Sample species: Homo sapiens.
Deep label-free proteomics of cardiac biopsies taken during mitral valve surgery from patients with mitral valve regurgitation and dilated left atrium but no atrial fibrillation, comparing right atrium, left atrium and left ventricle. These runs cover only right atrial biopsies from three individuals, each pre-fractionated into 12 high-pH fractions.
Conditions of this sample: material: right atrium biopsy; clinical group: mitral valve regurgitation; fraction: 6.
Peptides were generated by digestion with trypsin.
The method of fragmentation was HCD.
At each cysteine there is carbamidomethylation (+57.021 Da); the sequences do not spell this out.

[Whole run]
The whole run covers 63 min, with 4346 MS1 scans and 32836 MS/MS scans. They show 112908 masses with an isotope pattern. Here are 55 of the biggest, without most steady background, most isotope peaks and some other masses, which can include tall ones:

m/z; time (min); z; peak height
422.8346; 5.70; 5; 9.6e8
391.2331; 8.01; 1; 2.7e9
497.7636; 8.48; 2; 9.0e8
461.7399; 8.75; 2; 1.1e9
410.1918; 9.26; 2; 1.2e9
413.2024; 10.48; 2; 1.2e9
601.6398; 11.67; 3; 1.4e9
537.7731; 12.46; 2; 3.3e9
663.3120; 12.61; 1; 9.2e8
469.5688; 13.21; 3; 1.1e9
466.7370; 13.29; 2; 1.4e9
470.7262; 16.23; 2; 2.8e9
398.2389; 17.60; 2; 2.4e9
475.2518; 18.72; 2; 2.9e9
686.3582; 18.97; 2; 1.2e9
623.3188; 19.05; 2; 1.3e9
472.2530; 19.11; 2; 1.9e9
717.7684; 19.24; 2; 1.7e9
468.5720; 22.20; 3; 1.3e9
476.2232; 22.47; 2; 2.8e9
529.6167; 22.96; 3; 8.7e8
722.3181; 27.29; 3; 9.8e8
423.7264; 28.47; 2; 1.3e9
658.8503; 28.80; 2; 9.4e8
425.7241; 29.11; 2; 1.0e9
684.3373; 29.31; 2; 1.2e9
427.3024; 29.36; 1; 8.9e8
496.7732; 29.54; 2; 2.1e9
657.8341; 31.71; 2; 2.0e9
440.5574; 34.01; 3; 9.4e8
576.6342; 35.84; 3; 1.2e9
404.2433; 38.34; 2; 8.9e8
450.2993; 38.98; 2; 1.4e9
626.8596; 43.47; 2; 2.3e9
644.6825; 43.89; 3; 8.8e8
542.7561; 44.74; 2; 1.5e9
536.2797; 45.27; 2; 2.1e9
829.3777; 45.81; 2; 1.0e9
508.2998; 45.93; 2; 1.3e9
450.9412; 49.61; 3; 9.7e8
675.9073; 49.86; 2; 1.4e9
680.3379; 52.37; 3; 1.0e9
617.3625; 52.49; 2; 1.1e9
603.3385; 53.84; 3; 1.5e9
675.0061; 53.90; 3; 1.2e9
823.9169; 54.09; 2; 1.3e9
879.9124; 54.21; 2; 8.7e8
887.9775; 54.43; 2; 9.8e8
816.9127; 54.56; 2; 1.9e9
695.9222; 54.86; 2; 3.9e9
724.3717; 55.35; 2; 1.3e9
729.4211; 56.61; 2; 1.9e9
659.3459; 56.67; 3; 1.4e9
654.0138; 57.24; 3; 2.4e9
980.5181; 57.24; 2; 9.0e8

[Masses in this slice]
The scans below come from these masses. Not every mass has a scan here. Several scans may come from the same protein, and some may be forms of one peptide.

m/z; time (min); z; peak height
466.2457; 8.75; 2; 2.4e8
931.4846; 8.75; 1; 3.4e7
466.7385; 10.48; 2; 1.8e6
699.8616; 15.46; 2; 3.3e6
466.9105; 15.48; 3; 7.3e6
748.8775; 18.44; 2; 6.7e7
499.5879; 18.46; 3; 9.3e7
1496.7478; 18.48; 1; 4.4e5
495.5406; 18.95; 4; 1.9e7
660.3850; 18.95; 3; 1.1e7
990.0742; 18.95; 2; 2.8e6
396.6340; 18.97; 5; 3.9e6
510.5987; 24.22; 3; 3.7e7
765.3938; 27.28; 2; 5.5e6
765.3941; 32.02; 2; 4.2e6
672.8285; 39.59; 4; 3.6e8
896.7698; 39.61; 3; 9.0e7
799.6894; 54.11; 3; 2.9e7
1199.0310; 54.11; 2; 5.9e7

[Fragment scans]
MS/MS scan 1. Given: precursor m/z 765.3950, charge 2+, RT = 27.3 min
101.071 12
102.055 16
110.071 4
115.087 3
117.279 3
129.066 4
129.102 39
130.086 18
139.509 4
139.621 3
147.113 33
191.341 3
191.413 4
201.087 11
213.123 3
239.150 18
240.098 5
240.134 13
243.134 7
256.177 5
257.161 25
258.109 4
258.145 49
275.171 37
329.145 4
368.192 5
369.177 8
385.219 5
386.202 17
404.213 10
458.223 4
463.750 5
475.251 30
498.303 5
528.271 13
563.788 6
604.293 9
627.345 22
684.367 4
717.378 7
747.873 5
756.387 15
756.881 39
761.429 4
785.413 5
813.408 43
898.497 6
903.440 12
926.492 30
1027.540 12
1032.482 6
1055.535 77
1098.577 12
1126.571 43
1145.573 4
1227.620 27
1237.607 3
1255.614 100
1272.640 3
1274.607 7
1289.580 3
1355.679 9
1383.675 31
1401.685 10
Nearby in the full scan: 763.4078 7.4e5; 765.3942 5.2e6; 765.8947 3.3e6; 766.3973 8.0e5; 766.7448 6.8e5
First choice: VRELEGELEAEQK (confidence 99%)
Protein: Myosin-6 (MYH6, P13533)
Peak assignments:
m/z 101.07: immonium Q
m/z 102.06: immonium E
m/z 129.10: y1-H2O
m/z 130.09: y1-NH3
m/z 147.11: y1
m/z 201.09: EA internal
m/z 239.15: b2-NH3
m/z 240.10: EQ-H2O internal
m/z 243.13: EL internal
m/z 256.18: b2
m/z 257.16: y2-H2O
m/z 258.11: EQ internal
m/z 258.15: y2-NH3
m/z 275.17: y2
m/z 329.15: AEQ internal
m/z 368.19: b3-NH3
m/z 385.22: b3
m/z 386.20: y3-H2O
m/z 404.21: y3
m/z 458.22: y4-NH3
m/z 463.75: b8^2
m/z 475.25: y4
m/z 498.30: b4
m/z 528.27: b9^2
m/z 563.79: b10^2
m/z 604.29: y5
m/z 627.35: b5
m/z 684.37: b6
m/z 717.38: y6
m/z 756.39: p-H2O^2
m/z 756.88: p-NH3^2
m/z 785.41: a7
m/z 813.41: b7
m/z 898.50: a8
m/z 903.44: y8
m/z 926.49: b8
m/z 1027.54: a9
m/z 1032.48: y9
m/z 1055.54: b9
m/z 1098.58: a10
m/z 1126.57: b10
m/z 1145.57: y10
m/z 1227.62: a11
m/z 1237.61: b11-H2O
m/z 1255.61: b11
m/z 1274.61: y11
m/z 1355.68: a12
m/z 1383.68: b12

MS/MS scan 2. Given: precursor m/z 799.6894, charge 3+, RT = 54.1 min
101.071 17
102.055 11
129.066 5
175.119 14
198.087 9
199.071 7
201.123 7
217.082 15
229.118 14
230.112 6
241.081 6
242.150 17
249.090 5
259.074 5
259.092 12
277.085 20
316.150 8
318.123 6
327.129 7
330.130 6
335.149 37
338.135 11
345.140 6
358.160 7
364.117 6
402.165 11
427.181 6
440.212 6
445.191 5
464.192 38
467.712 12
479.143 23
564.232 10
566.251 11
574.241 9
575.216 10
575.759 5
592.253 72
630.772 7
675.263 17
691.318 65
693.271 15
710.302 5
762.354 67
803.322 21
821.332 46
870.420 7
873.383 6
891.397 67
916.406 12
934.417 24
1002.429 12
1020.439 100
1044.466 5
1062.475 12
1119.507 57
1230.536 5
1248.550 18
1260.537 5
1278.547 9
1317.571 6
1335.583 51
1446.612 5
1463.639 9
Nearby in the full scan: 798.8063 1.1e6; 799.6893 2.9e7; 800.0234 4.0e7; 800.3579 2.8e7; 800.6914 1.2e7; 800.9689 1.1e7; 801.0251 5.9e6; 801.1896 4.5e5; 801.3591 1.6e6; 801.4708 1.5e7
First choice: M[Oxidation]ESDLTQLQSEVEEAVQECR (confidence 99%)
Protein: Myosin-6 (MYH6, P13533)
Peak assignments:
m/z 101.07: immonium Q
m/z 102.06: immonium E
m/z 175.12: y1
m/z 199.07: ES-H2O internal
m/z 201.12: DL-CO internal
m/z 217.08: ES internal
m/z 229.12: DL internal
m/z 230.11: TQ internal
m/z 241.08: EE-H2O internal
m/z 242.15: QL internal
m/z 249.09: a2
m/z 259.07: b2-H2O
m/z 259.09: EE internal
m/z 277.09: b2
m/z 316.15: SDL internal
m/z 318.12: y2-NH3
m/z 327.13: QSE-H2O internal
m/z 330.13: EEA internal
m/z 335.15: y2
m/z 345.14: QSE internal
m/z 358.16: EVE internal
m/z 364.12: b3
m/z 445.19: ESDL internal
m/z 464.19: y3
m/z 479.14: b4
m/z 574.24: y4-H2O
m/z 592.25: y4
m/z 675.26: b6-H2O
m/z 691.32: y5
m/z 693.27: b6
m/z 762.35: y6
m/z 803.32: b7-H2O
m/z 821.33: b7
m/z 870.42: b8-CH4SO
m/z 873.38: y7-H2O
m/z 891.40: y7
m/z 916.41: b8-H2O
m/z 934.42: b8
m/z 1002.43: y8-H2O
m/z 1020.44: y8
m/z 1044.47: b9-H2O
m/z 1062.48: b9
m/z 1119.51: y9
m/z 1230.54: y10-H2O
m/z 1248.55: y10
m/z 1260.54: b11-H2O
m/z 1278.55: b11
m/z 1317.57: y11-H2O
m/z 1335.58: y11
m/z 1446.61: y12-NH3
m/z 1463.64: y12

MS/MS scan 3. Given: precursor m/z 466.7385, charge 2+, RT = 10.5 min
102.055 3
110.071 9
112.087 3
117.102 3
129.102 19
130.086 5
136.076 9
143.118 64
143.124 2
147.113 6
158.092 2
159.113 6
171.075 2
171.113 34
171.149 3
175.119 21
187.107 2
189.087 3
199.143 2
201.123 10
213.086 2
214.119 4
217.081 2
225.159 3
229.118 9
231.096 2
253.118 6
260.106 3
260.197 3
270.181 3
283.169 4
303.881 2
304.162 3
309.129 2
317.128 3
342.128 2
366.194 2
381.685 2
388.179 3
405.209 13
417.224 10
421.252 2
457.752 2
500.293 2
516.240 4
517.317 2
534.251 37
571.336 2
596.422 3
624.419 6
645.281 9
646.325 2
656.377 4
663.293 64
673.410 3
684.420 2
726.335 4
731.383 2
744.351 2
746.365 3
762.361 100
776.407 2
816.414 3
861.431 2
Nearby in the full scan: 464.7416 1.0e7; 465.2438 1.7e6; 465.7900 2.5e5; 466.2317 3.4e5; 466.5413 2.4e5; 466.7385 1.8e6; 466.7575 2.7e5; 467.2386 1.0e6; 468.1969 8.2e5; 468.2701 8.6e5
First choice: AVVEQ[Deamidated]TER (confidence 99%)
Protein: Myosin-6 (MYH6, P13533) (or a close relative)
Peak assignments:
m/z 102.06: immonium E
m/z 112.09: immonium R-NH3
m/z 143.12: a2
m/z 158.09: y1-NH3
m/z 171.11: b2
m/z 171.15: VV-CO internal
m/z 175.12: y1
m/z 199.14: VV internal
m/z 201.12: VE-CO internal
m/z 213.09: Q[Deamidated]T-H2O internal
m/z 229.12: VE internal
m/z 231.10: Q[Deamidated]T internal
m/z 270.18: b3
m/z 304.16: y2
m/z 381.69: y6^2
m/z 388.18: y3-NH3
m/z 405.21: y3
m/z 516.24: y4-H2O
m/z 534.25: y4
m/z 645.28: y5-H2O
m/z 663.29: y5
m/z 744.35: y6-H2O
m/z 762.36: y6
m/z 861.43: y7

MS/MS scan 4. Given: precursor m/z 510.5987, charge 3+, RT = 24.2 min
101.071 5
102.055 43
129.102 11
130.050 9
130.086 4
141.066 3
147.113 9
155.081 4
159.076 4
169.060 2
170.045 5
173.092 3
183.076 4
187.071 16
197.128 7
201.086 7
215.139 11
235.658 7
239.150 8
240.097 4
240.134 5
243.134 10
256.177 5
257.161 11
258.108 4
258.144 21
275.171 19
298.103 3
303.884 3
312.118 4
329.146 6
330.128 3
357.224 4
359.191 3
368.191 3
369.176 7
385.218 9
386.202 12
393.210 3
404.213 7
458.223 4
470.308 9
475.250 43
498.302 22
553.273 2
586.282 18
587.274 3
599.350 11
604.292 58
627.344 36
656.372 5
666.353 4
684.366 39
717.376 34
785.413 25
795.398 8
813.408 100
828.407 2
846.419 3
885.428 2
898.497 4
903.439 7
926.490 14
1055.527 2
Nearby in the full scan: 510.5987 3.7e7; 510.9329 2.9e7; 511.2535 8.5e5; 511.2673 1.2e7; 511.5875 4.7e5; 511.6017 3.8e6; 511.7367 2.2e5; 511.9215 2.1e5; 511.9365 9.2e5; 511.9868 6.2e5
Same neutral mass as scan 1, at another charge, but 3 min earlier. Shared peaks include scan 1's b9, y1, y2, y3, y4, y5, y6 and y8.
First choice: VRELEGELEAEQK (confidence 99%)
Protein: Myosin-6 (MYH6, P13533)
Peak assignments:
m/z 101.07: immonium Q
m/z 102.06: immonium E
m/z 129.10: y1-H2O
m/z 130.09: y1-NH3
m/z 147.11: y1
m/z 159.08: EG-CO internal
m/z 169.06: EG-H2O internal
m/z 173.09: EA-CO internal
m/z 183.08: EA-H2O internal
m/z 187.07: EG internal
m/z 201.09: EA internal
m/z 215.14: EL-CO internal
m/z 239.15: b2-NH3
m/z 240.10: EQ-H2O internal
m/z 243.13: EL internal
m/z 256.18: b2
m/z 257.16: y2-H2O
m/z 258.11: EQ internal
m/z 258.14: y2-NH3
m/z 275.17: y2
m/z 312.12: EAE-H2O internal
m/z 329.15: AEQ internal
m/z 330.13: EAE internal
m/z 357.22: a3
m/z 359.19: y6^2
m/z 368.19: b3-NH3
m/z 385.22: b3
m/z 386.20: y3-H2O
m/z 404.21: y3
m/z 458.22: y4-NH3
m/z 470.31: a4
m/z 475.25: y4
m/z 498.30: b4
m/z 586.28: y5-H2O
m/z 599.35: a5
m/z 604.29: y5
m/z 627.34: b5
m/z 656.37: a6
m/z 666.35: b6-H2O
m/z 684.37: b6
m/z 717.38: y6
m/z 785.41: a7
m/z 795.40: b7-H2O
m/z 813.41: b7
m/z 828.41: y7-H2O
m/z 846.42: y7
m/z 885.43: y8-H2O
m/z 898.50: a8
m/z 903.44: y8
m/z 926.49: b8
m/z 1055.53: b9

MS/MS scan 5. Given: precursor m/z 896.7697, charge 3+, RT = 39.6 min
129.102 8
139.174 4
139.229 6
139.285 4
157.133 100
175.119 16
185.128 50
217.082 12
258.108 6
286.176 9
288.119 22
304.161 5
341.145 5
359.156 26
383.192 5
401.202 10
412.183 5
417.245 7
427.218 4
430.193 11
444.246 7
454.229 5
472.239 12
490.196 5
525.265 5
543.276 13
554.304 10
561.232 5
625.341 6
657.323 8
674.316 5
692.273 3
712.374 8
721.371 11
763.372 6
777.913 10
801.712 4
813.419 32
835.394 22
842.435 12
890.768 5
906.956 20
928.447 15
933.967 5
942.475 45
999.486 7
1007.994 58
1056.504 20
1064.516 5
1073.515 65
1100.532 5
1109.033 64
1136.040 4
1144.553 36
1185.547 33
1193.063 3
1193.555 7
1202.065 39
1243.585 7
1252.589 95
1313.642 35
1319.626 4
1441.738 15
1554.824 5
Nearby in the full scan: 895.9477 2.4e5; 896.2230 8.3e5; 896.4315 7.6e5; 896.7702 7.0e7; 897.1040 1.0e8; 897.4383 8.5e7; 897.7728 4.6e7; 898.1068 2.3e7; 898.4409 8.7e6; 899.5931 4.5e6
First choice: AITDAAMMAEELKKEQDTSAHLER (confidence 99%)
Protein: Myosin-6 (MYH6, P13533) (or a close relative)
Peak assignments:
m/z 157.13: a2
m/z 175.12: y1
m/z 185.13: b2
m/z 217.08: TD internal
m/z 258.11: EQ internal
m/z 286.18: b3
m/z 288.12: TDA internal
m/z 304.16: y2
m/z 359.16: TDAA internal
m/z 383.19: b4-H2O
m/z 401.20: b4
m/z 417.25: y3
m/z 444.25: a5
m/z 454.23: b5-H2O
m/z 472.24: b5
m/z 525.27: b6-H2O
m/z 543.28: b6
m/z 554.30: y4
m/z 625.34: y5
m/z 657.32: y11^2
m/z 674.32: b7
m/z 712.37: y6
m/z 721.37: y12^2
m/z 777.91: y13^2
m/z 801.71: y21^3
m/z 813.42: y7
m/z 835.39: y22^3
m/z 842.44: y14^2
m/z 890.77: p-H2O^3
m/z 906.96: y15^2
m/z 928.45: y8
m/z 933.97: y16-NH3^2
m/z 942.48: y16^2
m/z 999.49: y17-NH3^2
m/z 1007.99: y17^2
m/z 1056.50: y9
m/z 1064.52: y18-H2O^2
m/z 1073.52: y18^2
m/z 1109.03: y19^2
m/z 1136.04: y20-NH3^2
m/z 1144.55: y20^2
m/z 1185.55: y10
m/z 1193.06: b22^2
m/z 1193.56: y21-NH3^2
m/z 1202.07: y21^2
m/z 1243.59: y22-H2O^2
m/z 1252.59: y22^2
m/z 1313.64: y11
m/z 1441.74: y12
m/z 1554.82: y13

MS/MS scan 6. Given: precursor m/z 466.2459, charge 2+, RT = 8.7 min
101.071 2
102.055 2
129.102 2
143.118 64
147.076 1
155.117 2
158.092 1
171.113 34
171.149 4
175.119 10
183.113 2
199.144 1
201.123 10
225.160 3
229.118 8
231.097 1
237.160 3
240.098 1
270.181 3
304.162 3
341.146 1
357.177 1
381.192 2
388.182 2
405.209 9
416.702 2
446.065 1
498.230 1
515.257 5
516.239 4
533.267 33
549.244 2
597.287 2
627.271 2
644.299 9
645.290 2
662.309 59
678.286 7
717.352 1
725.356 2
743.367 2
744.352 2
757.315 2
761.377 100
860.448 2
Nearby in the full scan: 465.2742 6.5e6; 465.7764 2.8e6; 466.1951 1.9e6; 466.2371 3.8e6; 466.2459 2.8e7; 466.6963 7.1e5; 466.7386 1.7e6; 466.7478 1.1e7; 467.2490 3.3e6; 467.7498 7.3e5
Compared with scan 3, this peptide measures about 0.99 Da lighter. The peaks in common include scan 3's b2, b3, y1, y2 and y3. Shifted by that mass, divided by the ion's charge: scan 3's y4 to 533.27, y5 to 662.31, y6 to 761.38, y6^2 to 381.19, y7 to 860.45.
First choice: AVVEQTER (confidence 99%)
Protein: Myosin-6 (MYH6, P13533) (or a close relative)
Peak assignments:
m/z 101.07: immonium Q
m/z 102.06: immonium E
m/z 143.12: a2
m/z 158.09: y1-NH3
m/z 171.11: b2
m/z 171.15: VV-CO internal
m/z 175.12: y1
m/z 199.14: VV internal
m/z 201.12: VE-CO internal
m/z 229.12: VE internal
m/z 231.10: TE internal
m/z 270.18: b3
m/z 304.16: y2
m/z 357.18: VEQ internal
m/z 381.19: y6^2
m/z 388.18: y3-NH3
m/z 405.21: y3
m/z 515.26: y4-H2O
m/z 516.24: y4-NH3
m/z 533.27: y4
m/z 644.30: y5-H2O
m/z 662.31: y5
m/z 743.37: y6-H2O
m/z 744.35: y6-NH3
m/z 761.38: y6
m/z 860.45: y7

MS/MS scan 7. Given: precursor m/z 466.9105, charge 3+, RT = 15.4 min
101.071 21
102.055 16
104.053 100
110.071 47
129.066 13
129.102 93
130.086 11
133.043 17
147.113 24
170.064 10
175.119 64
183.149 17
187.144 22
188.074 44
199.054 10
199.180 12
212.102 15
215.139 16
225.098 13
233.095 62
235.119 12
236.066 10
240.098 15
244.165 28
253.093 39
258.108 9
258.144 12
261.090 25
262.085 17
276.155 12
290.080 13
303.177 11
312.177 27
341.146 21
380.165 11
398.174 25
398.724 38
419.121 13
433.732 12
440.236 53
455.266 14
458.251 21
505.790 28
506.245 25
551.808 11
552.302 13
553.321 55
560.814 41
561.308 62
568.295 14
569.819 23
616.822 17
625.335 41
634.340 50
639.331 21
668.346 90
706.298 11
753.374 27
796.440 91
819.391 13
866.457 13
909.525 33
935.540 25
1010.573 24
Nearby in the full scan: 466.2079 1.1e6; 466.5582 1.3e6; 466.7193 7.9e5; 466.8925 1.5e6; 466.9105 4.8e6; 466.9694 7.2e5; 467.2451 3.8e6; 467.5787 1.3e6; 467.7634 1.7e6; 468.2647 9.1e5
First choice: MEQTIKDLQHR (confidence 99%)
Protein: Myosin-6 (MYH6, P13533) (or a close relative)
Peak assignments:
m/z 101.07: immonium Q
m/z 102.06: immonium E
m/z 104.05: immonium M
m/z 110.07: immonium H
m/z 175.12: y1
m/z 187.14: TI-CO internal
m/z 215.14: TI internal
m/z 233.10: a2
m/z 240.10: EQ-H2O internal
m/z 258.11: EQ internal
m/z 261.09: b2
m/z 312.18: y2
m/z 398.72: y6^2
m/z 440.24: y3
m/z 455.27: y7^2
m/z 505.79: y8^2
m/z 553.32: y4
m/z 560.81: y9-H2O^2
m/z 561.31: y9-NH3^2
m/z 569.82: y9^2
m/z 625.34: y10-H2O^2
m/z 634.34: y10^2
m/z 668.35: y5
m/z 796.44: y6
m/z 909.53: y7
m/z 1010.57: y8

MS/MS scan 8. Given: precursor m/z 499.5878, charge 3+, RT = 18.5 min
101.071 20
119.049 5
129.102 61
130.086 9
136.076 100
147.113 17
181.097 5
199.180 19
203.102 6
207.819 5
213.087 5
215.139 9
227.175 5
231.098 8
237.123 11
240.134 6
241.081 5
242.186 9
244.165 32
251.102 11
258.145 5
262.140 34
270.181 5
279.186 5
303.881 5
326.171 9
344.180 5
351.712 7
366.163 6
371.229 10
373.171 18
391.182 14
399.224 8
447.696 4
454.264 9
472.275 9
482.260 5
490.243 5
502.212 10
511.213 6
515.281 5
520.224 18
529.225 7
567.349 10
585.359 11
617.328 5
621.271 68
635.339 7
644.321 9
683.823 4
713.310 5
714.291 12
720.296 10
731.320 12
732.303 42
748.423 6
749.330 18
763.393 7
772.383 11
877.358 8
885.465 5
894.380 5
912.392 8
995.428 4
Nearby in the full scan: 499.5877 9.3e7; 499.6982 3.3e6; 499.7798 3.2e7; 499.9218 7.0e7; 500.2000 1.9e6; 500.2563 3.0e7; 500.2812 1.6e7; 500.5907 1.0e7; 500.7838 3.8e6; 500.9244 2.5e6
First choice: IKELTYQTEEDK (confidence 98%)
Protein: Myosin-6 (MYH6, P13533)
Peak assignments:
m/z 101.07: immonium Q
m/z 129.10: y1-H2O
m/z 130.09: y1-NH3
m/z 136.08: immonium Y
m/z 147.11: y1
m/z 203.10: TE-CO internal
m/z 213.09: TE-H2O internal
m/z 215.14: LT internal
m/z 231.10: TE internal
m/z 240.13: KE-H2O internal
m/z 242.19: b2
m/z 258.15: KE internal
m/z 262.14: y2
m/z 326.17: ELT-H2O internal
m/z 344.18: ELT internal
m/z 366.16: y6-H2O^2
m/z 371.23: b3
m/z 373.17: y3-H2O
m/z 391.18: y3
m/z 447.70: y7-H2O^2
m/z 472.28: KELT internal
m/z 502.21: y4-H2O
m/z 520.22: y4
m/z 567.35: b5-H2O
m/z 585.36: b5
m/z 621.27: y5
m/z 683.82: y11-NH3^2
m/z 731.32: y6-H2O
m/z 732.30: y6-NH3
m/z 748.42: b6
m/z 749.33: y6
m/z 894.38: y7-H2O
m/z 912.39: y7
m/z 995.43: y8-H2O
Probable co-eluting peptide: ILQEGVDPK (2+), giving b2 227.18, y2 244.17, y5 515.28, y6 644.32, y7 772.38, y8 885.47

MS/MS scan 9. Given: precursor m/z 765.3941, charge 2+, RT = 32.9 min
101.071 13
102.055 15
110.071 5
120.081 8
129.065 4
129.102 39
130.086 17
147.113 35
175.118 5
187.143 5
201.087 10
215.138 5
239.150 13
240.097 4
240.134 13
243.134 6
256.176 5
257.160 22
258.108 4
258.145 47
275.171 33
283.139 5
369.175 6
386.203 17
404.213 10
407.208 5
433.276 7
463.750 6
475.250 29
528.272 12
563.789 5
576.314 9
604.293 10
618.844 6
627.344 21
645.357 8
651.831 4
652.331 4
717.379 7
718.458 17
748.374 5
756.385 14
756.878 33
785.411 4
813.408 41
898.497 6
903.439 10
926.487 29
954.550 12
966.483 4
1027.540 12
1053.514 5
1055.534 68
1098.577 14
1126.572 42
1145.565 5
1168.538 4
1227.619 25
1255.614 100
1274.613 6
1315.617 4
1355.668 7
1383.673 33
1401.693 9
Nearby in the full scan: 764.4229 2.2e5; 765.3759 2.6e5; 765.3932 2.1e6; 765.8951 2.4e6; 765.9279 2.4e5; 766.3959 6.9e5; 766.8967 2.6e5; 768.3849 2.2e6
The same neutral mass as scan 4, at another charge, but 9 min later. The peaks in common include scan 4's b9, y1, y2, y3, y4, y5, y6 and y8.
First choice: VRELEGELEAEQK (confidence 99%)
Protein: Myosin-6 (MYH6, P13533)
Peak assignments:
m/z 101.07: immonium Q
m/z 102.06: immonium E
m/z 129.10: y1-H2O
m/z 130.09: y1-NH3
m/z 147.11: y1
m/z 201.09: EA internal
m/z 215.14: EL-CO internal
m/z 239.15: b2-NH3
m/z 240.10: EQ-H2O internal
m/z 243.13: EL internal
m/z 256.18: b2
m/z 257.16: y2-H2O
m/z 258.11: EQ internal
m/z 258.15: y2-NH3
m/z 275.17: y2
m/z 386.20: y3-H2O
m/z 404.21: y3
m/z 407.21: b7^2
m/z 463.75: b8^2
m/z 475.25: y4
m/z 528.27: b9^2
m/z 563.79: b10^2
m/z 604.29: y5
m/z 627.34: b5
m/z 717.38: y6
m/z 756.39: p-H2O^2
m/z 756.88: p-NH3^2
m/z 785.41: a7
m/z 813.41: b7
m/z 898.50: a8
m/z 903.44: y8
m/z 926.49: b8
m/z 1027.54: a9
m/z 1055.53: b9
m/z 1098.58: a10
m/z 1126.57: b10
m/z 1145.57: y10
m/z 1227.62: a11
m/z 1255.61: b11
m/z 1274.61: y11
m/z 1383.67: b12

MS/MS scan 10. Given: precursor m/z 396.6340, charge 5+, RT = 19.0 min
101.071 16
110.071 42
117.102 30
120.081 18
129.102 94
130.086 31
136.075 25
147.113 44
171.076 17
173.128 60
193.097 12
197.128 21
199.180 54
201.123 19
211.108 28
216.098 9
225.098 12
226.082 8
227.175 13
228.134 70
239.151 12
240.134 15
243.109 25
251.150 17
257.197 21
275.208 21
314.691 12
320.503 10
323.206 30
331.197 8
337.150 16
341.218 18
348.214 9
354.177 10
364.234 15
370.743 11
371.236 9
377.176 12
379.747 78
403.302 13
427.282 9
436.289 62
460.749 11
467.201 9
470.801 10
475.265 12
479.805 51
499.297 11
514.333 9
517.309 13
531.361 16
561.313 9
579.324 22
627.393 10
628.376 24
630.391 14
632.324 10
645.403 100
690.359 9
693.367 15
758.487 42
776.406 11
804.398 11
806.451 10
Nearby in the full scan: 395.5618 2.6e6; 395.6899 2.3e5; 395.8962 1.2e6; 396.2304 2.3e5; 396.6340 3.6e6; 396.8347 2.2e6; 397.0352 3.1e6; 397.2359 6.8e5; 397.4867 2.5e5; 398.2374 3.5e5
First choice: VQLLHSQNTSLINQKKK (confidence 99%)
Protein: Myosin-6 (MYH6, P13533) (or a close relative)
Peak assignments:
m/z 101.07: immonium Q
m/z 110.07: immonium H
m/z 129.10: y1-H2O
m/z 130.09: y1-NH3
m/z 147.11: y1
m/z 173.13: SL-CO internal
m/z 199.18: LL-CO internal
m/z 201.12: SL internal
m/z 211.11: b2-NH3
m/z 216.10: SQ internal
m/z 225.10: HS internal
m/z 227.18: LL internal
m/z 228.13: b2
m/z 243.11: QN internal
m/z 251.15: LH internal
m/z 257.20: y2-H2O
m/z 275.21: y2
m/z 314.69: y5-NH3^2
m/z 323.21: y5^2
m/z 341.22: b3
m/z 364.23: LLH internal
m/z 371.24: y6-NH3^2
m/z 379.75: y6^2
m/z 403.30: y3
m/z 436.29: y7^2
m/z 460.75: b8^2
m/z 467.20: HSQN internal
m/z 470.80: y8-H2O^2
m/z 479.81: y8^2
m/z 499.30: NQKK internal
m/z 514.33: y4-NH3
m/z 531.36: y4
m/z 628.38: y5-NH3
m/z 645.40: y5
m/z 758.49: y6
m/z 806.45: b7

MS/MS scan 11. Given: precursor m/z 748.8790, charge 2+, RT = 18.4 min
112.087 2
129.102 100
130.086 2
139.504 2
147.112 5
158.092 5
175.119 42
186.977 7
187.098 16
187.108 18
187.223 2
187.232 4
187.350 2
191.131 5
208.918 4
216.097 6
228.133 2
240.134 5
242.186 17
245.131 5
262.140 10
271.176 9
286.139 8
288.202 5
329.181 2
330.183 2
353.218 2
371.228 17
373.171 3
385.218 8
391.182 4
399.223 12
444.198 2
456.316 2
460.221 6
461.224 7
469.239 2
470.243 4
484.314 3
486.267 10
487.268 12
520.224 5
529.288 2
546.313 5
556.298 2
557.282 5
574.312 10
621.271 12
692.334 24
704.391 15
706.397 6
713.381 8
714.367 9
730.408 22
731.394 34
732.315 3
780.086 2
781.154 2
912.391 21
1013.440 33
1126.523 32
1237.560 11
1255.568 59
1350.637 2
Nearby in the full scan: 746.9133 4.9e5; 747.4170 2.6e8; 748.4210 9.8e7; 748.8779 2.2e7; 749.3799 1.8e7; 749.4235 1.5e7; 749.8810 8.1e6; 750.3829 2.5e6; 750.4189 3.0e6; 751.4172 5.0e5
Same neutral mass as scan 8, at another charge and at about the same time. The peaks in common include that scan's b2, b3, y1, y2, y3, y4, y5 and y7.
First choice: IKELTYQTEEDK (confidence 99%)
Protein: Myosin-6 (MYH6, P13533)
Peak assignments:
m/z 129.10: y1-H2O
m/z 130.09: y1-NH3
m/z 147.11: y1
m/z 242.19: b2
m/z 262.14: y2
m/z 353.22: b3-H2O
m/z 371.23: b3
m/z 373.17: y3-H2O
m/z 391.18: y3
m/z 456.32: a4
m/z 484.31: b4
m/z 520.22: y4
m/z 621.27: y5
m/z 692.33: y11^2
m/z 730.41: b6-H2O
m/z 731.39: b6-NH3
m/z 912.39: y7
m/z 1013.44: y8
m/z 1126.52: y9
m/z 1237.56: y10-H2O
m/z 1255.57: y10
m/z 1350.64: b11

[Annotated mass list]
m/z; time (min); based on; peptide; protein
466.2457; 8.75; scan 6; AVVEQTER; MYH6 (or a close relative)
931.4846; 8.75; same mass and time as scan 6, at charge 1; AVVEQTER; MYH6 (or a close relative)
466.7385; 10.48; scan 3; AVVEQ[Deamidated]TER; MYH6 (or a close relative)
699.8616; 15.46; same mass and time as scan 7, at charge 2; MEQTIKDLQHR; MYH6 (or a close relative)
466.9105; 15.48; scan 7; MEQTIKDLQHR; MYH6 (or a close relative)
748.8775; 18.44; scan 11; IKELTYQTEEDK; MYH6
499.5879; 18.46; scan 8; IKELTYQTEEDK; MYH6
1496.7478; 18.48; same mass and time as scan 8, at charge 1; IKELTYQTEEDK; MYH6
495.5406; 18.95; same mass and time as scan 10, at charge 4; VQLLHSQNTSLINQKKK; MYH6 (or a close relative)
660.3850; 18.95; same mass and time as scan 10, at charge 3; VQLLHSQNTSLINQKKK; MYH6 (or a close relative)
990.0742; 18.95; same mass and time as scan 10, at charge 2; VQLLHSQNTSLINQKKK; MYH6 (or a close relative)
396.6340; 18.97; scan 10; VQLLHSQNTSLINQKKK; MYH6 (or a close relative)
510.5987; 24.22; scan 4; VRELEGELEAEQK; MYH6
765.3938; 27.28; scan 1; VRELEGELEAEQK; MYH6
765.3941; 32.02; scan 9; VRELEGELEAEQK; MYH6
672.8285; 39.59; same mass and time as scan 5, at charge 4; AITDAAMMAEELKKEQDTSAHLER; MYH6 (or a close relative)
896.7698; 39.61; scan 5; AITDAAMMAEELKKEQDTSAHLER; MYH6 (or a close relative)
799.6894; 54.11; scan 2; M[Oxidation]ESDLTQLQSEVEEAVQECR; MYH6
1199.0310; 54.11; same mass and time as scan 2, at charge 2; M[Oxidation]ESDLTQLQSEVEEAVQECR; MYH6

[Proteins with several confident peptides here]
- Scans 1, 2, 3, 4, 5, 6, 7, 8, 9, 10 and 11: 7 peptides of Myosin-6 (MYH6, P13533). These scans cover residues 1692-1699, 1715-1751, 1760-1783, 1788-1798, 1821-1833 and 1849-1860 of its 1939 residues. 4 of the peptides could also come from a close relative.